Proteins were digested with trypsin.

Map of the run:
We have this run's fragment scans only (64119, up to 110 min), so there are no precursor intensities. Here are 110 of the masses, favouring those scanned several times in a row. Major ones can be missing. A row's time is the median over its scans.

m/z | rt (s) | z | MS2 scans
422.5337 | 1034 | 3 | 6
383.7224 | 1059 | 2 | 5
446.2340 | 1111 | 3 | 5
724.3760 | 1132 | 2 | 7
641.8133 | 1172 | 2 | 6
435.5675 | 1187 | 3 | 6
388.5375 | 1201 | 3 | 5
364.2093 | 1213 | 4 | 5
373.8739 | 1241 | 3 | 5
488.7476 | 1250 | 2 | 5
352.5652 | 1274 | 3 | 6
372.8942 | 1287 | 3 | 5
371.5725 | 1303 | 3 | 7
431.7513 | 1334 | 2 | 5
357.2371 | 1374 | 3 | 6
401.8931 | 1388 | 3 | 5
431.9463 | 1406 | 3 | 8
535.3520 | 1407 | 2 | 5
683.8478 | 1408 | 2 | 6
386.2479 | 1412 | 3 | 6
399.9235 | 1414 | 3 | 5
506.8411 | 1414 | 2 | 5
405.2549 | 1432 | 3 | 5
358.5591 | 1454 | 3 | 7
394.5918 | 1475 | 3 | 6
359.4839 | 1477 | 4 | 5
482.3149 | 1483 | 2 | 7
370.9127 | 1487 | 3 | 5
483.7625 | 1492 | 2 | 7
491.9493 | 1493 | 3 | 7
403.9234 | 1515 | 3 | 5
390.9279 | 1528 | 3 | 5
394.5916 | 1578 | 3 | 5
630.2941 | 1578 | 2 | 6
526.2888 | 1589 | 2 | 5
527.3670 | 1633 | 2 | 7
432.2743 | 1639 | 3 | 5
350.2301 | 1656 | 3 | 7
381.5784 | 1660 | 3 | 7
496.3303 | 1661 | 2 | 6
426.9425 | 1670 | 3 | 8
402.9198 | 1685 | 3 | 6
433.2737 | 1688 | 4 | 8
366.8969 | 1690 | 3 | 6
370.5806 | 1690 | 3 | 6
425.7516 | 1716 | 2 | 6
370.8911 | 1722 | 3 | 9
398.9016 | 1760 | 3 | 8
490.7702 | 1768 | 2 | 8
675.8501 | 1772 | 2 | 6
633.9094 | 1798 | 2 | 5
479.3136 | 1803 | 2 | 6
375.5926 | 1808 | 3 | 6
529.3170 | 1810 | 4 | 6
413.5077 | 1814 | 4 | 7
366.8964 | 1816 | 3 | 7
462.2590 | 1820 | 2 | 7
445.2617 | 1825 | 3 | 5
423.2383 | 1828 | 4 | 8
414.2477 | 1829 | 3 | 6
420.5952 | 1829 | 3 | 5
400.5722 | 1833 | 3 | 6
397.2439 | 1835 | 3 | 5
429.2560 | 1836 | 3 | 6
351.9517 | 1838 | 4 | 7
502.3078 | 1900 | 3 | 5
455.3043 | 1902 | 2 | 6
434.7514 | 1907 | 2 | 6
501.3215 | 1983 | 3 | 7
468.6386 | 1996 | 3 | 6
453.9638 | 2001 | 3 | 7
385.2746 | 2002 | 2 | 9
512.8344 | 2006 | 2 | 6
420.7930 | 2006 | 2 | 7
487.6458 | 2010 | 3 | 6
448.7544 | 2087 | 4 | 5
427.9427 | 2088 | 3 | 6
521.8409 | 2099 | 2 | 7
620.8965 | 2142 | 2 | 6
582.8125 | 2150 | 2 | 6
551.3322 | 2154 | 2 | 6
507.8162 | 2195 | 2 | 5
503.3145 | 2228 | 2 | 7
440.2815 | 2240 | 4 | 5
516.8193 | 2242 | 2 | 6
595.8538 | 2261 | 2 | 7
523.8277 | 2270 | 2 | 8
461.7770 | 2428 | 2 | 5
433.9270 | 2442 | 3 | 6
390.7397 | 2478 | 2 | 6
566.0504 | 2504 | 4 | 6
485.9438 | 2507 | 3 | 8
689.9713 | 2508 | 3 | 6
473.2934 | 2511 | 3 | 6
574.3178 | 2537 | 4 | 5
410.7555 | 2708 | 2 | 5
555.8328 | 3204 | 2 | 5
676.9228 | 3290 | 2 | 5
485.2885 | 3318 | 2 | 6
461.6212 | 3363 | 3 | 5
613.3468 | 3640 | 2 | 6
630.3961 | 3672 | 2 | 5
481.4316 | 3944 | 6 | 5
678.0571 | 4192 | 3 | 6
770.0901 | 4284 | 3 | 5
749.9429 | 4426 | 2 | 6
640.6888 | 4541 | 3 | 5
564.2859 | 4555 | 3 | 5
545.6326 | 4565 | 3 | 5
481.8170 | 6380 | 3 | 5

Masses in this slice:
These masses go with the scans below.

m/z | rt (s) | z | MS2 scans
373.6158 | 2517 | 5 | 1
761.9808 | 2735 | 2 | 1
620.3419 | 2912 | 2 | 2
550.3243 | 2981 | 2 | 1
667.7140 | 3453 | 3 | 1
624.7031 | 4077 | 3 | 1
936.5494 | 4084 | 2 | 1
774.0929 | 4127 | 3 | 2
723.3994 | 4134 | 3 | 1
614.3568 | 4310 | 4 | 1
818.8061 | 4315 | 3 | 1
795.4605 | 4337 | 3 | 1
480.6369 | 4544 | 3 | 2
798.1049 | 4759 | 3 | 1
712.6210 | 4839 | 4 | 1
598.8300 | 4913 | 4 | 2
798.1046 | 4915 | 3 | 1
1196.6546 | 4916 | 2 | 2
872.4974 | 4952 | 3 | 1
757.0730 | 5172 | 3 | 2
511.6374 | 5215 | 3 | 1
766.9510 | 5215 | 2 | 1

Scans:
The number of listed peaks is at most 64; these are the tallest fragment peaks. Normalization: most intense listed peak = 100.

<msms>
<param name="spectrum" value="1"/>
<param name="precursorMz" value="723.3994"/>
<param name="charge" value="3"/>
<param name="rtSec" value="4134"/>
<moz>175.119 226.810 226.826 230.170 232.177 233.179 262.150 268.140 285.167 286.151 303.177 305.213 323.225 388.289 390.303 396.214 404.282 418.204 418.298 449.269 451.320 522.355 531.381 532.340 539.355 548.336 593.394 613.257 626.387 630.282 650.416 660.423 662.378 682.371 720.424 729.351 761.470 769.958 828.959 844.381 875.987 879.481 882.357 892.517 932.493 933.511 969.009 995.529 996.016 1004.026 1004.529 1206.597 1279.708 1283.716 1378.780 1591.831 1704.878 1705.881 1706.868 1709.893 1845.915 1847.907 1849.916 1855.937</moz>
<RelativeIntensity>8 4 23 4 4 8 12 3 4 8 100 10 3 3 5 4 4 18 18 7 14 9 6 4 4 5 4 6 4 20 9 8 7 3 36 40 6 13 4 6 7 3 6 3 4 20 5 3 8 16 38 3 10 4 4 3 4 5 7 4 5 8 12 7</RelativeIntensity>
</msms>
Putative peptide: (+304.21)-LLETMK(+304.21)DVPDDQR
How sure: 99%
Interpreted peaks:
- 303.177: y2
- 729.351: y6
- 720.424: b7++
- 933.511: b11++
- 630.282: y5
- 418.298: b1
- 418.204: y3
- 769.958: b8++
- 305.213: cleaved tag
- 660.423: b3
- 175.119: y1
- 286.151: y2-NH3
- 844.381: y7
- 531.381: b2
- 761.470: b4
- 613.257: y5-NH3
- 390.303: a1
- 548.336: int(K(+304.21)D)
- 285.167: y2-H2O
- 892.517: b5

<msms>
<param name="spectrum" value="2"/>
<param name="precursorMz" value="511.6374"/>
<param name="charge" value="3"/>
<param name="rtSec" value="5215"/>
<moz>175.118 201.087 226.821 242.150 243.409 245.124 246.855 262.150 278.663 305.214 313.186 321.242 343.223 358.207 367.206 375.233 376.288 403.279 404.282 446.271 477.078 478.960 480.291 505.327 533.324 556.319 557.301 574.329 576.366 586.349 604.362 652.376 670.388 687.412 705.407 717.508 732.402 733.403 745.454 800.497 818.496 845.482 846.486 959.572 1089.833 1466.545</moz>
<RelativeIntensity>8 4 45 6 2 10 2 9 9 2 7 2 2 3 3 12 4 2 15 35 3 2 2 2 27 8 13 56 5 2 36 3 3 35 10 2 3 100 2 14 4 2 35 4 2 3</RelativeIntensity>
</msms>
Putative peptide: (+304.21)-VEAELLQALSR
How sure: 99%
Interpreted peaks:
- 733.403: b4
- 574.329: y5
- 604.362: b3
- 687.412: y6
- 446.271: y4
- 846.486: b5
- 533.324: b2
- 404.282: b1
- 800.497: y7
- 557.301: y5-NH3
- 375.233: y3
- 705.407: a4
- 245.124: y2-NH3
- 262.150: y2
- 278.663: y5-H2O++
- 175.118: y1
- 556.319: y5-H2O
- 313.186: int(LQA)
- 242.150: int(LQ)
- 576.366: a3
- 201.087: int(EA)
- 376.288: a1
- 818.496: a5
- 959.572: b6
- 358.207: y3-NH3
- 670.388: y6-NH3
- 505.327: a2
- 586.349: b3-H2O
- 305.214: cleaved tag

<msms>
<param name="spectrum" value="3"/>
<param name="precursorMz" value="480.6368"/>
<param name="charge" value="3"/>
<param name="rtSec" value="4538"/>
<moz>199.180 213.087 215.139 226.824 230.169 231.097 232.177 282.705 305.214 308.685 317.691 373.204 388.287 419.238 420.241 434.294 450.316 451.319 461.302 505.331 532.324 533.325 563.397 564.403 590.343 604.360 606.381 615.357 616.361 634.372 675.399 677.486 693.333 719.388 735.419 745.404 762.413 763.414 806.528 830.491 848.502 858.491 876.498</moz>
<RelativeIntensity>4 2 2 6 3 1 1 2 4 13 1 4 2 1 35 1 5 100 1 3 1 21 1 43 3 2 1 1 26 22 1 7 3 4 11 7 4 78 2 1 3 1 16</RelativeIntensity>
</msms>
Putative peptide: (+304.21)-DITELIK(+304.21)
How sure: 98%
Interpreted peaks:
- 451.319: y1
- 763.414: b4
- 564.403: y2
- 420.241: b1
- 616.361: b3-H2O
- 634.372: b3
- 533.325: b2
- 876.498: b5
- 735.419: a4
- 745.404: b4-H2O
- 677.486: y3
- 305.214: cleaved tag
- 848.502: a5
- 505.331: a2
- 215.139: int(IT)
- 213.087: int(TE-H2O)
- 806.528: y4
- 282.705: y2++
- 231.097: int(TE)
- 434.294: y1-NH3
- 606.381: a3
- 858.491: b5-H2O

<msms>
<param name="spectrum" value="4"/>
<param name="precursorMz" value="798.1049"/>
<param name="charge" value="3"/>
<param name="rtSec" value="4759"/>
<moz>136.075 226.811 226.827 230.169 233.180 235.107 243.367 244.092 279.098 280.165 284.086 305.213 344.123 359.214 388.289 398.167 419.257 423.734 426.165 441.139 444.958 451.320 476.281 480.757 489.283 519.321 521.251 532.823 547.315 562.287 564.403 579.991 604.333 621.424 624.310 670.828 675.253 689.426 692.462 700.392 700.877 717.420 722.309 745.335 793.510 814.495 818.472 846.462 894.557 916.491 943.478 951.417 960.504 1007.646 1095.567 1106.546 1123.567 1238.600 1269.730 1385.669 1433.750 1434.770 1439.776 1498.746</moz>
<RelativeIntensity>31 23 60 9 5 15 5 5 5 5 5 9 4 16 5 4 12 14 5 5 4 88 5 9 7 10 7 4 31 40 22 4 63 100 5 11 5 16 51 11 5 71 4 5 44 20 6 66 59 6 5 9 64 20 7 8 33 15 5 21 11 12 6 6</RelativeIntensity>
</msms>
Putative peptide: (+304.21)-NGAGIENYN(+0.98)FITTAGLK(+304.21)
How sure: 99%
Interpreted peaks:
- 621.424: y3
- 451.320: y1
- 717.420: b5
- 846.462: b6
- 960.504: b7
- 604.333: b4
- 894.557: y6
- 692.462: y4
- 793.510: y5
- 1123.567: b8
- 547.315: b3
- 136.075: imm(Y)
- 564.403: y2
- 1385.669: b10
- 1007.646: y7
- 689.426: a5
- 1238.600: b9
- 419.257: b1
- 700.392: b5-NH3
- 519.321: a3
- 305.213: cleaved tag
- 1106.546: b8-NH3
- 1095.567: a8
- 818.472: a6
- 1498.746: b11
- 476.281: b2
- 279.098: int(YN(+0.98))
- 1269.730: y9
- 244.092: int(EN)
- 943.478: b7-NH3
- 426.165: int(YN(+0.98)F)

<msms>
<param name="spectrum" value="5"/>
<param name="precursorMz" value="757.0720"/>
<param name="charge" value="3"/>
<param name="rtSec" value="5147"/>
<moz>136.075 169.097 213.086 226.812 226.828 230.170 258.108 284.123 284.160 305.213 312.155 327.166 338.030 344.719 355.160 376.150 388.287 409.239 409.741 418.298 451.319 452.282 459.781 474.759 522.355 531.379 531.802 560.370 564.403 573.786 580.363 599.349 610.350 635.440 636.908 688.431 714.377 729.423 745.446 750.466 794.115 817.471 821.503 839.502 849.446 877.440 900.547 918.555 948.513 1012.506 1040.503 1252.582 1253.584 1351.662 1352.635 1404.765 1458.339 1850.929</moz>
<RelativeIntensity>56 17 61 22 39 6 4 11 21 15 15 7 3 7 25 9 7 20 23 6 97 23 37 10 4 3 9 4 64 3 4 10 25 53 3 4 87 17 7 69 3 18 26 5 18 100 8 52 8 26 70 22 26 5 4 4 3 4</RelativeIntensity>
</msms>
Putative peptide: (+304.21)-FFDYYPDVPAN(+0.98)AIK(+304.21)
How sure: 99%
Interpreted peaks:
- 877.440: b4
- 451.319: y1
- 714.377: b3
- 1040.503: b5
- 750.466: y4
- 564.403: y2
- 213.086: int(PD)
- 136.075: imm(Y)
- 635.440: y3
- 918.555: y6
- 459.781: y6++
- 821.503: y5
- 1253.584: b7 13C
- 1012.506: a5
- 355.160: int(PAN(+0.98)A)
- 452.282: b1
- 1252.582: b7
- 849.446: a4
- 169.097: int(PA)
- 305.213: cleaved tag
- 312.155: int(PDV)
- 284.123: int(PAN(+0.98))
- 599.349: b2
- 376.150: int(YPD)
- 1351.662: b8
- 258.108: int(AN(+0.98)A)

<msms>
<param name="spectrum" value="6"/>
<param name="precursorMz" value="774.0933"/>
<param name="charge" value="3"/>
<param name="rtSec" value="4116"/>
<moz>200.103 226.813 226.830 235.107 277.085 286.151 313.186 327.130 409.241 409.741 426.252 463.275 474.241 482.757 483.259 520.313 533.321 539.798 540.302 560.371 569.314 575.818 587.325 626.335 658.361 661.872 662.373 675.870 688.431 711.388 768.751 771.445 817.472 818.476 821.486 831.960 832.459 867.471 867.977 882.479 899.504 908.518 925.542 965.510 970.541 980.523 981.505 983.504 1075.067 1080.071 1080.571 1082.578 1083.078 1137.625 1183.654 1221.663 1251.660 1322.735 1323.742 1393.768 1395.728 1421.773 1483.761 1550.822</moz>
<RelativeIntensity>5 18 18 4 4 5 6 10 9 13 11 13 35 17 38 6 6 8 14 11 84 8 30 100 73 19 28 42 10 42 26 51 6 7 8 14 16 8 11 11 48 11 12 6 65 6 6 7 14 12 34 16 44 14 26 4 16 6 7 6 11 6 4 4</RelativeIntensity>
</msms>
Putative peptide: (+304.21)-RYTISPDNVAQLAIGNQR
How sure: 99%
Interpreted peaks:
- 626.335: b8++
- 569.314: b7++
- 658.361: y6
- 970.541: y9
- 771.445: y7
- 899.504: y8
- 675.870: b9++
- 711.388: b10++
- 474.241: y4
- 587.325: y5
- 1183.654: y11
- 1251.660: b8
- 832.459: b12++ 13C
- 831.960: b12++
- 1137.625: b7
- 463.275: b5++
- 925.542: b5
- 882.479: y8-NH3
- 1395.728: y13
- 867.977: b13++ 13C
- 908.518: b5-NH3
- 327.130: int(PDN)
- 821.486: b4-NH3
- 867.471: b13++
- 1421.773: b10
- 313.186: int(AQL)
- 1393.768: a10
- 286.151: y2-NH3
- 200.103: int(AQ)

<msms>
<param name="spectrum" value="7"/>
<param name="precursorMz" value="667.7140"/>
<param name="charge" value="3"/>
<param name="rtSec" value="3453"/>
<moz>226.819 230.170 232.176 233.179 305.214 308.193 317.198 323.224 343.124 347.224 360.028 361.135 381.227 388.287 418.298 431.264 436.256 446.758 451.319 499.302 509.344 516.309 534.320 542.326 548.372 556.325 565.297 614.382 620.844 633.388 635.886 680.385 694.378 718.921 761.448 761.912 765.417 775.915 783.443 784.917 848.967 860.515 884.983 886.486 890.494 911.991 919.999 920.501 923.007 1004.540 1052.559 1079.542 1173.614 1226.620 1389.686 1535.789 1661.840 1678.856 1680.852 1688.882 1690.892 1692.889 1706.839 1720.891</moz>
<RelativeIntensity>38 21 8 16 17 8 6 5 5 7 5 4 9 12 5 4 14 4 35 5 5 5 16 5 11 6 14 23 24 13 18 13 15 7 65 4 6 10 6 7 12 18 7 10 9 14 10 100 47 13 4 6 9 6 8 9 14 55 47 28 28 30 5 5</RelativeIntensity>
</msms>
Putative peptide: (+304.21)-MEK(+304.21)NEFYK(+304.21)
How sure: 99%
Interpreted peaks:
- 761.448: y3
- 451.319: y1
- 620.844: b5++
- 614.382: y2
- 305.214: cleaved tag
- 694.378: b6++
- 436.256: b1
- 565.297: b2
- 1004.540: y5
- 775.915: b7++
- 890.494: y4
- 381.227: y3++
- 718.921: y6++
- 783.443: y7++
- 556.325: b4++
- 499.302: b3++

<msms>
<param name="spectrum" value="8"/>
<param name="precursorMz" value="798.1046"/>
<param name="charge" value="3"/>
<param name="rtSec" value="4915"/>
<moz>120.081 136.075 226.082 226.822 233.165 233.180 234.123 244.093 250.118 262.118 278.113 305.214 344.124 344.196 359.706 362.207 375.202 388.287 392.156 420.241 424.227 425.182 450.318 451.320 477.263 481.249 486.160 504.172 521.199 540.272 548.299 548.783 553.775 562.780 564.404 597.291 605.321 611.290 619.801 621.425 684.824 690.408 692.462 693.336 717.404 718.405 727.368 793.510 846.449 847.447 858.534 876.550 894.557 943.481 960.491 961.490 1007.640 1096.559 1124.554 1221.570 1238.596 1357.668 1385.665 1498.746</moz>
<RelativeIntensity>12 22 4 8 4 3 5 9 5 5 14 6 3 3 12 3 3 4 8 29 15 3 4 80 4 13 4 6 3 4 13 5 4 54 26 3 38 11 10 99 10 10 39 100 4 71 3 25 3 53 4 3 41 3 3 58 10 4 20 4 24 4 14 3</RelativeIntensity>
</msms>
Same precursor as scan 4, but 3 min later. A modification may sit on another residue here, which would move the fragments between the two sites. The peaks in common include scan 4's b11, y1, y2, y3, y4, y5, y6 and y7.
Putative peptide: (+304.21)-N(+0.98)GAGIENYNFITTAGLK(+304.21)
How sure: 99%
Interpreted peaks:
- 621.425: y3
- 451.320: y1
- 718.405: b5
- 961.490: b7
- 847.447: b6
- 894.557: y6
- 692.462: y4
- 605.321: b4
- 420.241: b1
- 564.404: y2
- 793.510: y5
- 1238.596: b9
- 136.075: imm(Y)
- 1124.554: b8
- 278.113: int(NY)
- 1385.665: b10
- 548.299: b3
- 120.081: imm(F)
- 1007.640: y7
- 690.408: a5
- 244.093: int(EN)
- 392.156: int(NYN)
- 305.214: cleaved tag
- 250.118: int(NY-CO)
- 262.118: int(NF)
- 234.123: int(NF-CO)
- 477.263: b2
- 1096.559: a8
- 226.082: int(EN-H2O)
- 1357.668: a10
- 1221.570: b9-NH3
- 1498.746: b11
- 375.202: int(NFI)
- 521.199: int(ENYN)
- 876.550: y6-H2O
- 344.196: int(FIT-H2O)
- 425.182: int(YNF)
- 943.481: b7-H2O
- 362.207: int(FIT)

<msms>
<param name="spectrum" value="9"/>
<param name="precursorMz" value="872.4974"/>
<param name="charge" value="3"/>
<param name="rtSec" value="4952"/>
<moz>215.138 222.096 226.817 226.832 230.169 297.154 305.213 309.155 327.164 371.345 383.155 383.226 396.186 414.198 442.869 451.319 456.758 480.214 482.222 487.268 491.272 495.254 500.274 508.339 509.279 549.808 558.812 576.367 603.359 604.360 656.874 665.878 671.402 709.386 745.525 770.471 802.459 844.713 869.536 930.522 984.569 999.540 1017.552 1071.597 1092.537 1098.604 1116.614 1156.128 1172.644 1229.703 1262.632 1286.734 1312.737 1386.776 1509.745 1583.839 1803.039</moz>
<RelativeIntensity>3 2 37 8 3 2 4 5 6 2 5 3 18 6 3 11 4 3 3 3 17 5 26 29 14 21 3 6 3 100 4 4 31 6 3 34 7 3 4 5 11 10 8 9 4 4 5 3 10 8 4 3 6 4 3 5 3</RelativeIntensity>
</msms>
Putative peptide: (+304.21)-DAIPTQSVLTITSN(+0.98)VVYGK(+304.21)
How sure: 98%
Interpreted peaks:
- 604.360: b3
- 770.471: y4
- 671.402: y3
- 508.339: y2
- 491.272: b2
- 451.319: y1
- 984.569: y6
- 999.540: b7-H2O
- 1172.644: y8
- 1071.597: y7
- 1017.552: b7
- 1229.703: b9
- 802.459: b5
- 576.367: a3
- 414.198: int(PTQS)
- 1312.737: b10-H2O
- 327.164: int(PTQ)
- 309.155: int(PTQ-H2O)
- 1116.614: b8
- 930.522: b6
- 305.213: cleaved tag
- 869.536: y5
- 1386.776: y10
- 383.226: int(AIPT)
- 215.138: int(LT)

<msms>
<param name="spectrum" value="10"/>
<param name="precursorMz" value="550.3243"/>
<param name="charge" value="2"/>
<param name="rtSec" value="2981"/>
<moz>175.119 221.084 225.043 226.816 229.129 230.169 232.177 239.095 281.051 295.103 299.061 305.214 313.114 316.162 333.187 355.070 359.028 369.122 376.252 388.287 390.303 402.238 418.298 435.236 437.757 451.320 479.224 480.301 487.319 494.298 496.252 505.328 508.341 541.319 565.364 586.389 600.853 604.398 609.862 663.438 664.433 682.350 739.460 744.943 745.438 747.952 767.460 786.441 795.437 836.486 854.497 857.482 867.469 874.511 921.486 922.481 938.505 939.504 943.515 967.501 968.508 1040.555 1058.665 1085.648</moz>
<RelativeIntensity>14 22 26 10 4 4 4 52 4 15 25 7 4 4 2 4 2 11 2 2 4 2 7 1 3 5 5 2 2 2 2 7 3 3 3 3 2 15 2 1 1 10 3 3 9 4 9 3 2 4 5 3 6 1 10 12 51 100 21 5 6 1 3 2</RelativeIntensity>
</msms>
Putative peptide: (+304.21)-ISVYSAR
How sure: 99%
Interpreted peaks:
- 604.398: b3
- 175.119: y1
- 682.350: y6
- 767.460: b4
- 418.298: b1
- 505.328: b2
- 305.214: cleaved tag
- 854.497: b5
- 479.224: y4-NH3
- 390.303: a1
- 836.486: b5-H2O
- 229.129: y2-NH3
- 316.162: y3-NH3
- 586.389: b3-H2O
- 541.319: precursor-H2O++
- 496.252: y4
- 333.187: y3
- 487.319: b2-H2O

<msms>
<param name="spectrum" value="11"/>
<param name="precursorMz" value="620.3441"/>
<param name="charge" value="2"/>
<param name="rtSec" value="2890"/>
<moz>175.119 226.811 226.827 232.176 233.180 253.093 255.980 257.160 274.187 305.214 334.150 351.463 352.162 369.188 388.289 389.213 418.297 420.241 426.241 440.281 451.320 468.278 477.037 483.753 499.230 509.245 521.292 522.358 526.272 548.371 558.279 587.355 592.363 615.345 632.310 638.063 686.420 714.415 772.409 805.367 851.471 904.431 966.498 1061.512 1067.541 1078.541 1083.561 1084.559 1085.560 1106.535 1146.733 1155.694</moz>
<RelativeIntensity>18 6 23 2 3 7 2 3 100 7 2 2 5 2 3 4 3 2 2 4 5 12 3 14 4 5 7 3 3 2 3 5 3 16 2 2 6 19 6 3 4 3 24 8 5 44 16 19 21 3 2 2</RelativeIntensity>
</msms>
Putative peptide: (+304.21)-YFVHDVR
How sure: 99%
Interpreted peaks:
- 274.187: y2
- 966.498: b5
- 714.415: b3
- 175.119: y1
- 615.345: b2
- 483.753: b5++
- 468.278: b1
- 253.093: int(HD)
- 305.214: cleaved tag
- 772.409: y6
- 686.420: a3
- 509.245: y4-NH3
- 587.355: a2
- 352.162: int(VHD)
- 389.213: y3
- 499.230: int(FVHD)
- 851.471: b4
- 440.281: a1
- 257.160: y2-NH3
- 526.272: y4
- 426.241: b4++

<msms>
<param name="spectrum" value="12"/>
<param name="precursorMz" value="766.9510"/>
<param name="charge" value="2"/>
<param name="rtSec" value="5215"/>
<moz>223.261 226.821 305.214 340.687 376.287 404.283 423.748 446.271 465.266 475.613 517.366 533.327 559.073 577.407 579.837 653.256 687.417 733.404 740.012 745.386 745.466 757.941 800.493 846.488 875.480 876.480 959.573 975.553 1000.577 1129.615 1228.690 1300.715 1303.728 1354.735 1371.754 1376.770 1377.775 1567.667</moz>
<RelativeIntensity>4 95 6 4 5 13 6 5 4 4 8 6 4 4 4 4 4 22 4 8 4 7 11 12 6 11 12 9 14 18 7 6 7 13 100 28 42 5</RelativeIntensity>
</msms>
Same neutral mass as scan 2, at another charge and at about the same time. The peaks in common include scan 2's b1, b2, b4, b5, b6, y4, y6 and y7.
Putative peptide: (+304.21)-VEAELLQALSR
How sure: 99%
Interpreted peaks:
- 733.404: b4
- 1129.615: y10
- 1000.577: y9
- 404.283: b1
- 846.488: b5
- 959.573: b6
- 800.493: y7
- 757.941: precursor-H2O++
- 533.327: b2
- 305.214: cleaved tag
- 446.271: y4
- 376.287: a1
- 687.417: y6

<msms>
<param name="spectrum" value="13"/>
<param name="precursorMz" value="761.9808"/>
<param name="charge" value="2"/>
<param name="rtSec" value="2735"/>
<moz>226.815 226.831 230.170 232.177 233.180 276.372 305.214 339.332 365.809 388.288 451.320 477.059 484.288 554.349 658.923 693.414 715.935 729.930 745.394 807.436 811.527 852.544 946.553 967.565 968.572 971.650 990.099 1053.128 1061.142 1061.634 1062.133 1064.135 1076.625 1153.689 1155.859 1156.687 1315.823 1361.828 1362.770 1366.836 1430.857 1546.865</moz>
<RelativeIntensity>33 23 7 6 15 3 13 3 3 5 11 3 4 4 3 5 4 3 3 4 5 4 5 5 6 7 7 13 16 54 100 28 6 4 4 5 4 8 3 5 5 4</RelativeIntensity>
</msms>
Putative peptide: unidentified

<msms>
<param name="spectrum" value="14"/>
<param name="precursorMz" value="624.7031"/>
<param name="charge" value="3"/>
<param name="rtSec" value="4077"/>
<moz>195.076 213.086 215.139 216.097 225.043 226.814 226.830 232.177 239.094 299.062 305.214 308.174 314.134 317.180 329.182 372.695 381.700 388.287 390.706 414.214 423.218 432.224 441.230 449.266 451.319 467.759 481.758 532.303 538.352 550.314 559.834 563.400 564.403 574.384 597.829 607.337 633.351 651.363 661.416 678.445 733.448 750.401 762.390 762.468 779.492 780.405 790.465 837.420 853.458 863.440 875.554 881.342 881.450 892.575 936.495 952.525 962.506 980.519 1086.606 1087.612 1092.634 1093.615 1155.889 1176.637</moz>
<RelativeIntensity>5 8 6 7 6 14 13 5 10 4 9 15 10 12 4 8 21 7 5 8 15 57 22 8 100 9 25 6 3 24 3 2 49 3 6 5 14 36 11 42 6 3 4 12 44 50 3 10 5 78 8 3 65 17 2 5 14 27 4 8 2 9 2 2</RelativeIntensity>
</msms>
Putative peptide: (+304.21)-GSTTETVLTNLK(+304.21)
How sure: 99%
Interpreted peaks:
- 451.319: y1
- 863.440: b6-H2O
- 881.450: b6
- 780.405: b5
- 564.403: y2
- 779.492: y4
- 678.445: y3
- 651.363: b4
- 980.519: b7
- 550.314: b3
- 892.575: y5
- 633.351: b4-H2O
- 962.506: b7-H2O
- 762.468: y4-NH3
- 661.416: y3-NH3
- 305.214: cleaved tag
- 875.554: y5-NH3
- 449.266: b2
- 216.097: int(TN)
- 532.303: b3-H2O
- 215.139: int(LT)
- 952.525: a7
- 853.458: a6
- 329.182: int(LTN)
- 762.390: b5-H2O
- 1176.637: b9-H2O

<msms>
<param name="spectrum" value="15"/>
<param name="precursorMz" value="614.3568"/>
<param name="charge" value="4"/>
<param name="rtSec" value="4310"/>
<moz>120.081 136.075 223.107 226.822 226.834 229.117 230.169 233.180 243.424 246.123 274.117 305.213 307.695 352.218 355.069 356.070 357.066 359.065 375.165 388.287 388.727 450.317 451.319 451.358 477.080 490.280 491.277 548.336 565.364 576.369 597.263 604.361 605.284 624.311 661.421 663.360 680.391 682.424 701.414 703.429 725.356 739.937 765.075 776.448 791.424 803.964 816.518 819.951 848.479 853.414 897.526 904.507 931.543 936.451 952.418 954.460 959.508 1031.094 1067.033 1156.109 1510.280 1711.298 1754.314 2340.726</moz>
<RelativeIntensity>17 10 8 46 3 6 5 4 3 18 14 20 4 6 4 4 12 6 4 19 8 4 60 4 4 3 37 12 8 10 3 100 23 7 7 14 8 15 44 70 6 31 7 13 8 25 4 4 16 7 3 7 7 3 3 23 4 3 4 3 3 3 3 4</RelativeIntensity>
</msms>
Putative peptide: (+304.21)-GELVLDK(+304.21)DQFSYK(+304.21)
How sure: 99%
Interpreted peaks:
- 604.361: b3
- 703.429: b4
- 451.319: y1
- 701.414: y3
- 491.277: b2
- 739.937: b8++
- 803.964: b9++
- 305.213: cleaved tag
- 120.081: imm(F)
- 848.479: y4
- 682.424: b7++
- 663.360: int(DK(+304.21)D)
- 776.448: int(LDK(+304.21)D)
- 548.336: int(DK(+304.21))
- 136.075: imm(Y)
- 576.369: a3
- 791.424: int(DK(+304.21)DQ)
- 661.421: int(LDK(+304.21))
- 931.543: b6
- 229.117: int(LD)
- 307.695: y2++
- 819.951: y8++
- 959.508: y5-NH3
- 816.518: b5

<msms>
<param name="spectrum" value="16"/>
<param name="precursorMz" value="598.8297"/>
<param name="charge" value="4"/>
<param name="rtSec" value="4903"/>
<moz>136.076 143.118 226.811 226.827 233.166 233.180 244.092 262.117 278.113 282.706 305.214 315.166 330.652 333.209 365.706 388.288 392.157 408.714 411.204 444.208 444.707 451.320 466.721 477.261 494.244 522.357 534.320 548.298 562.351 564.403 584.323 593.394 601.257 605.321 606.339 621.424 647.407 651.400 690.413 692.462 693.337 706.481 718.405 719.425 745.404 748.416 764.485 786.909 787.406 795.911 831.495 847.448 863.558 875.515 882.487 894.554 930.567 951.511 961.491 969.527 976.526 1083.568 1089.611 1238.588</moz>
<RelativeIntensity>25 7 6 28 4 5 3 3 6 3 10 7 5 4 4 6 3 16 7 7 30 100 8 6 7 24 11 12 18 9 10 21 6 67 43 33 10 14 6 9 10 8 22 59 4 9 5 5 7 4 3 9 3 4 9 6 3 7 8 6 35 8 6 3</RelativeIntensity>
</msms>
Same neutral mass as scan 8, at another charge and at about the same time. Recurring here: that scan's b6, b7, b9, y1, y2, y3, y4 and y6.
Putative peptide: (+304.21)-N(+0.98)GAGIENYNFITTAGLK(+304.21)
How sure: 98%
Interpreted peaks:
- 451.320: y1
- 605.321: b4
- 621.424: y3
- 136.076: imm(Y)
- 718.405: b5
- 548.298: b3
- 305.214: cleaved tag
- 847.448: b6
- 564.403: y2
- 692.462: y4
- 961.491: b7
- 477.261: b2
- 690.413: a5
- 894.554: y6
- 282.706: y2++
- 1238.588: b9
- 392.157: int(NYN)

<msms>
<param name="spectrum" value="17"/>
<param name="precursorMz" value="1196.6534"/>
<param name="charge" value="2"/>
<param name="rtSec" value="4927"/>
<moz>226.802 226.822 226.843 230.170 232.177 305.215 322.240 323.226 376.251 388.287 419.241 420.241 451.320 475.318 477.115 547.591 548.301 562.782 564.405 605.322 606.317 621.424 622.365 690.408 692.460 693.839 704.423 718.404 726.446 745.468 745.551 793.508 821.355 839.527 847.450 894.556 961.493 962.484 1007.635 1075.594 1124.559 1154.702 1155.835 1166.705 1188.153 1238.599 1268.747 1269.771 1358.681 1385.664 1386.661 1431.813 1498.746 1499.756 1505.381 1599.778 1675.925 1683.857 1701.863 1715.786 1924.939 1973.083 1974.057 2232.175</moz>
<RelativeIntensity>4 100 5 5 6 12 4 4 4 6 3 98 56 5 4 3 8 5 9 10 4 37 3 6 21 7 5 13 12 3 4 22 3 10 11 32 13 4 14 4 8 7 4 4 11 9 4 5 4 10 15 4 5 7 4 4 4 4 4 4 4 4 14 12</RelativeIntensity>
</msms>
The same neutral mass as scan 8, in a different charge state and at about the same time. Shared peaks include that scan's b11, y1, y2, y3, y4, y5, y6 and y7.
Putative peptide: (+304.21)-N(+0.98)GAGIENYNFITTAGLK(+304.21)
How sure: 99%
Interpreted peaks:
- 420.241: b1
- 451.320: y1
- 621.424: y3
- 894.556: y6
- 793.508: y5
- 692.460: y4
- 1386.661: b10 13C
- 1007.635: y7
- 961.493: b7
- 718.404: b5
- 305.215: cleaved tag
- 847.450: b6
- 1188.153: precursor-NH3++
- 1385.664: b10
- 605.322: b4
- 1238.599: b9
- 564.405: y2
- 1124.559: b8
- 548.301: b3
- 1499.756: b11 13C
- 1154.702: y8
- 690.408: a5
- 1498.746: b11
- 1268.747: y9
- 1973.083: y16
- 1431.813: y10
- 1599.778: b12
- 1924.939: b16-NH3

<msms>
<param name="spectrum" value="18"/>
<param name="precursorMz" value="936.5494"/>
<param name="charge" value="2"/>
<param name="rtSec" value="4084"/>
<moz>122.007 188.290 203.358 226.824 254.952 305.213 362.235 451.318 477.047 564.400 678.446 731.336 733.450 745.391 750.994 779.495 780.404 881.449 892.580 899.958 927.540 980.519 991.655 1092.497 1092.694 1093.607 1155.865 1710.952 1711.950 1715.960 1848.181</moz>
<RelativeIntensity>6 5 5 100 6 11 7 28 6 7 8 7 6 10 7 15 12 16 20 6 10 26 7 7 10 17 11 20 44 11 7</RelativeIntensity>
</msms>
The same neutral mass as scan 14, at another charge and at about the same time. The peaks in common include scan 14's b5, b6, b7, y1, y2, y3, y4 and y5.
Putative peptide: (+304.21)-GSTTETVLTNLK(+304.21)
How sure: 99%
Interpreted peaks:
- 451.318: y1
- 980.519: b7
- 892.580: y5
- 1093.607: b8
- 881.449: b6
- 779.495: y4
- 780.404: b5
- 305.213: cleaved tag
- 1092.694: y7
- 927.540: precursor-H2O++
- 678.446: y3
- 362.235: b1
- 564.400: y2
- 991.655: y6

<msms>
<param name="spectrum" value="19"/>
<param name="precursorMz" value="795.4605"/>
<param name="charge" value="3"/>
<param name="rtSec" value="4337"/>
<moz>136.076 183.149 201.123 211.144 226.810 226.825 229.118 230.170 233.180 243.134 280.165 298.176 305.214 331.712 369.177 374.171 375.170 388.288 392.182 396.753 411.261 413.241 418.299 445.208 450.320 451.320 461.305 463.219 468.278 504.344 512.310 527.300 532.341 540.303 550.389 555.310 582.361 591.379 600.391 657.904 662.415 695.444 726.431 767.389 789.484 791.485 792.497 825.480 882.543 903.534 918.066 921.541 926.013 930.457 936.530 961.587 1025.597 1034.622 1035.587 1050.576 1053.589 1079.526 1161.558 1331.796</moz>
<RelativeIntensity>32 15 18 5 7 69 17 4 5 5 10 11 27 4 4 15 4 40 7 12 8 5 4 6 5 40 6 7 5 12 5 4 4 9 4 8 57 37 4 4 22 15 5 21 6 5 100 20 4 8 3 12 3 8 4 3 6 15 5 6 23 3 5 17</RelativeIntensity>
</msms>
Putative peptide: EVYASAK(+304.21)PTVLEPIMK(+304.21)
How sure: 99%
Interpreted peaks:
- 792.497: y4
- 582.361: y2
- 451.320: y1
- 591.379: int(SAK(+304.21))
- 136.076: imm(Y)
- 305.214: cleaved tag
- 1053.589: b7
- 662.415: int(ASAK(+304.21))
- 201.123: a2
- 1331.796: y9
- 229.118: b2
- 374.171: b3-H2O
- 695.444: y3
- 1034.622: y6
- 183.149: int(PI-CO)
- 921.541: y5
- 504.344: int(AK(+304.21))
- 396.753: y4++
- 298.176: int(PTV)
- 280.165: int(PTV-H2O)
- 540.303: int(PTVLE)
- 903.534: y5-H2O
- 411.261: int(PTVL)
- 392.182: b3
- 463.219: b4
- 1025.597: a7
- 445.208: b4-H2O
- 211.144: int(PI)
- 243.134: int(LE)
- 1035.587: b7-H2O
- 527.300: b7++
- 882.543: y10++
- 918.066: y11++
- 961.587: y12++

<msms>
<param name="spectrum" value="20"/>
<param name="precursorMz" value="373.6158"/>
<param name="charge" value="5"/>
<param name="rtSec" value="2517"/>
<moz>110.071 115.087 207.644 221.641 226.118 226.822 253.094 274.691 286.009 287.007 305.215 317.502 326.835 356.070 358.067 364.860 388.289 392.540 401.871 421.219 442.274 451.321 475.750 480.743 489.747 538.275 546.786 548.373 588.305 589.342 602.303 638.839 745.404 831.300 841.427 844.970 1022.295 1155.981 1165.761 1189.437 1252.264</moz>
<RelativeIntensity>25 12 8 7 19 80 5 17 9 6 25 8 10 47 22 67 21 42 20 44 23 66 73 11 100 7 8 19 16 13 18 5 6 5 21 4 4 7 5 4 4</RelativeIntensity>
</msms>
Putative peptide: (+304.21)-HFHDHPQLPK(+304.21)
How sure: 99%
Interpreted peaks:
- 489.747: b5++
- 451.321: y1
- 421.219: b4++
- 110.071: imm(H)
- 305.215: cleaved tag
- 442.274: b1
- 841.427: b4
- 401.871: b7+++
- 548.373: y2
- 226.118: int(PQ)
- 602.303: b7++
- 274.691: y2++
- 589.342: b2
- 480.743: b5-H2O++
- 326.835: b5+++
- 221.641: b1++
- 538.275: b6++
- 253.094: int(HD)

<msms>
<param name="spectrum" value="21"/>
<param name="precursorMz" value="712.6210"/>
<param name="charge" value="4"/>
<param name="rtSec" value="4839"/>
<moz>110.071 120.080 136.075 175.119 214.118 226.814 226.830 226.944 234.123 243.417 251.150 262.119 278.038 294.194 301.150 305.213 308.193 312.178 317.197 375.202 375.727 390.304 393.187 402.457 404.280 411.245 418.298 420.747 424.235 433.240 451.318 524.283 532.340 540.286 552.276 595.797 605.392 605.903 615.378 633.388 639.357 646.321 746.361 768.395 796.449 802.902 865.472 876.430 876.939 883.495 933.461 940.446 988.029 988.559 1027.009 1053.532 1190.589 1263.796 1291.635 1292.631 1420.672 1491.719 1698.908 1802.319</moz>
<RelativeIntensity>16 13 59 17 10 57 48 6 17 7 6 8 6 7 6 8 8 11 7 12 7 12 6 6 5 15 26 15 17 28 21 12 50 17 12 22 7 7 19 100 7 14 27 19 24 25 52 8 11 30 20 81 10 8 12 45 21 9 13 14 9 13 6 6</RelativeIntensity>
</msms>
Putative peptide: (+304.21)-LNTYSVNFLAETHLGDEVEVHR
How sure: 99%
Interpreted peaks:
- 633.388: b3
- 940.446: y8
- 136.075: imm(Y)
- 865.472: b5-H2O
- 532.340: b2
- 1053.532: y9
- 746.361: y13++
- 418.298: b1
- 802.902: y14++
- 796.449: b4
- 595.797: y10++
- 1190.589: y10
- 933.461: y16++
- 768.395: y6
- 615.378: b3-H2O
- 175.119: y1
- 234.123: int(NF-CO)
- 540.286: y4
- 110.071: imm(H)
- 411.245: y3
- 646.321: y11++
- 1292.631: y11 13C
- 1291.635: y11
- 1491.719: y13
- 120.080: imm(F)
- 390.304: a1
- 375.202: int(NFL)
- 312.178: y2
- 876.939: y15++ 13C
- 214.118: int(VN)
- 1420.672: y12
- 262.119: int(NF)
- 876.430: y15++
- 305.213: cleaved tag
- 639.357: y5
- 605.392: a3
- 301.150: int(SVN)
- 251.150: int(HL)

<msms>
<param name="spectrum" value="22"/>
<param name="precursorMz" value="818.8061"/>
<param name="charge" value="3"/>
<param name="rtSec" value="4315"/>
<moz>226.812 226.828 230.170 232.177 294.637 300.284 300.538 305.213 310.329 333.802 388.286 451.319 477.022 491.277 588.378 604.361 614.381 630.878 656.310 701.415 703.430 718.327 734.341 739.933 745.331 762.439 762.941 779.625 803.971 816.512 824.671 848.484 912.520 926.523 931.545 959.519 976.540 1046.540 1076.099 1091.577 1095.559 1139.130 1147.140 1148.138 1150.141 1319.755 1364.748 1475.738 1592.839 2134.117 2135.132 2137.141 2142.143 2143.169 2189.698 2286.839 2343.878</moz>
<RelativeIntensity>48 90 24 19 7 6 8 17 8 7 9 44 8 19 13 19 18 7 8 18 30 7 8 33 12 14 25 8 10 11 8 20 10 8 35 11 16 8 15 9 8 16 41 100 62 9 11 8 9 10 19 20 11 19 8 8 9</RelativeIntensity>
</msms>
The same neutral mass as scan 15, at another charge and at about the same time. The peaks in common include that scan's b4, b5, b6, b8++, b9++, y1, y3 and y4.
Putative peptide: (+304.21)-GELVLDK(+304.21)DQFSYK(+304.21)
How sure: 99%
Interpreted peaks:
- 451.319: y1
- 931.545: b6
- 739.933: b8++
- 703.430: b4
- 762.941: y7++ 13C
- 848.484: y4
- 491.277: b2
- 604.361: b3
- 701.415: y3
- 614.381: y2
- 305.213: cleaved tag
- 976.540: y5
- 762.439: y7++
- 959.519: y5-NH3
- 816.512: b5
- 803.971: b9++
- 1091.577: y6

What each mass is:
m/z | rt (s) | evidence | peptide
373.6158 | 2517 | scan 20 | (+304.21)-HFHDHPQLPK(+304.21)
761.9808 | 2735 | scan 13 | unassigned
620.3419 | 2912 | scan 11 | (+304.21)-YFVHDVR
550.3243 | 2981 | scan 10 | (+304.21)-ISVYSAR
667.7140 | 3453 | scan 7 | (+304.21)-MEK(+304.21)NEFYK(+304.21)
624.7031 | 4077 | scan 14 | (+304.21)-GSTTETVLTNLK(+304.21)
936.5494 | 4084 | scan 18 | (+304.21)-GSTTETVLTNLK(+304.21)
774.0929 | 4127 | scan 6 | (+304.21)-RYTISPDNVAQLAIGNQR
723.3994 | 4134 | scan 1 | (+304.21)-LLETMK(+304.21)DVPDDQR
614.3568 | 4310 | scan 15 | (+304.21)-GELVLDK(+304.21)DQFSYK(+304.21)
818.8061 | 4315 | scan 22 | (+304.21)-GELVLDK(+304.21)DQFSYK(+304.21)
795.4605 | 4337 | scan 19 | EVYASAK(+304.21)PTVLEPIMK(+304.21)
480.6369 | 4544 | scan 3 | (+304.21)-DITELIK(+304.21)
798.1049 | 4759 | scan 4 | (+304.21)-NGAGIENYN(+0.98)FITTAGLK(+304.21)
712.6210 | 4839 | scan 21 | (+304.21)-LNTYSVNFLAETHLGDEVEVHR
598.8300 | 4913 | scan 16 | (+304.21)-N(+0.98)GAGIENYNFITTAGLK(+304.21)
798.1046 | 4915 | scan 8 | (+304.21)-N(+0.98)GAGIENYNFITTAGLK(+304.21)
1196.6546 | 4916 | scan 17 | (+304.21)-N(+0.98)GAGIENYNFITTAGLK(+304.21)
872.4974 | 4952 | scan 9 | (+304.21)-DAIPTQSVLTITSN(+0.98)VVYGK(+304.21)
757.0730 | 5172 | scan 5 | (+304.21)-FFDYYPDVPAN(+0.98)AIK(+304.21)
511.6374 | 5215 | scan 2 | (+304.21)-VEAELLQALSR
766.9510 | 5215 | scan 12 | (+304.21)-VEAELLQALSR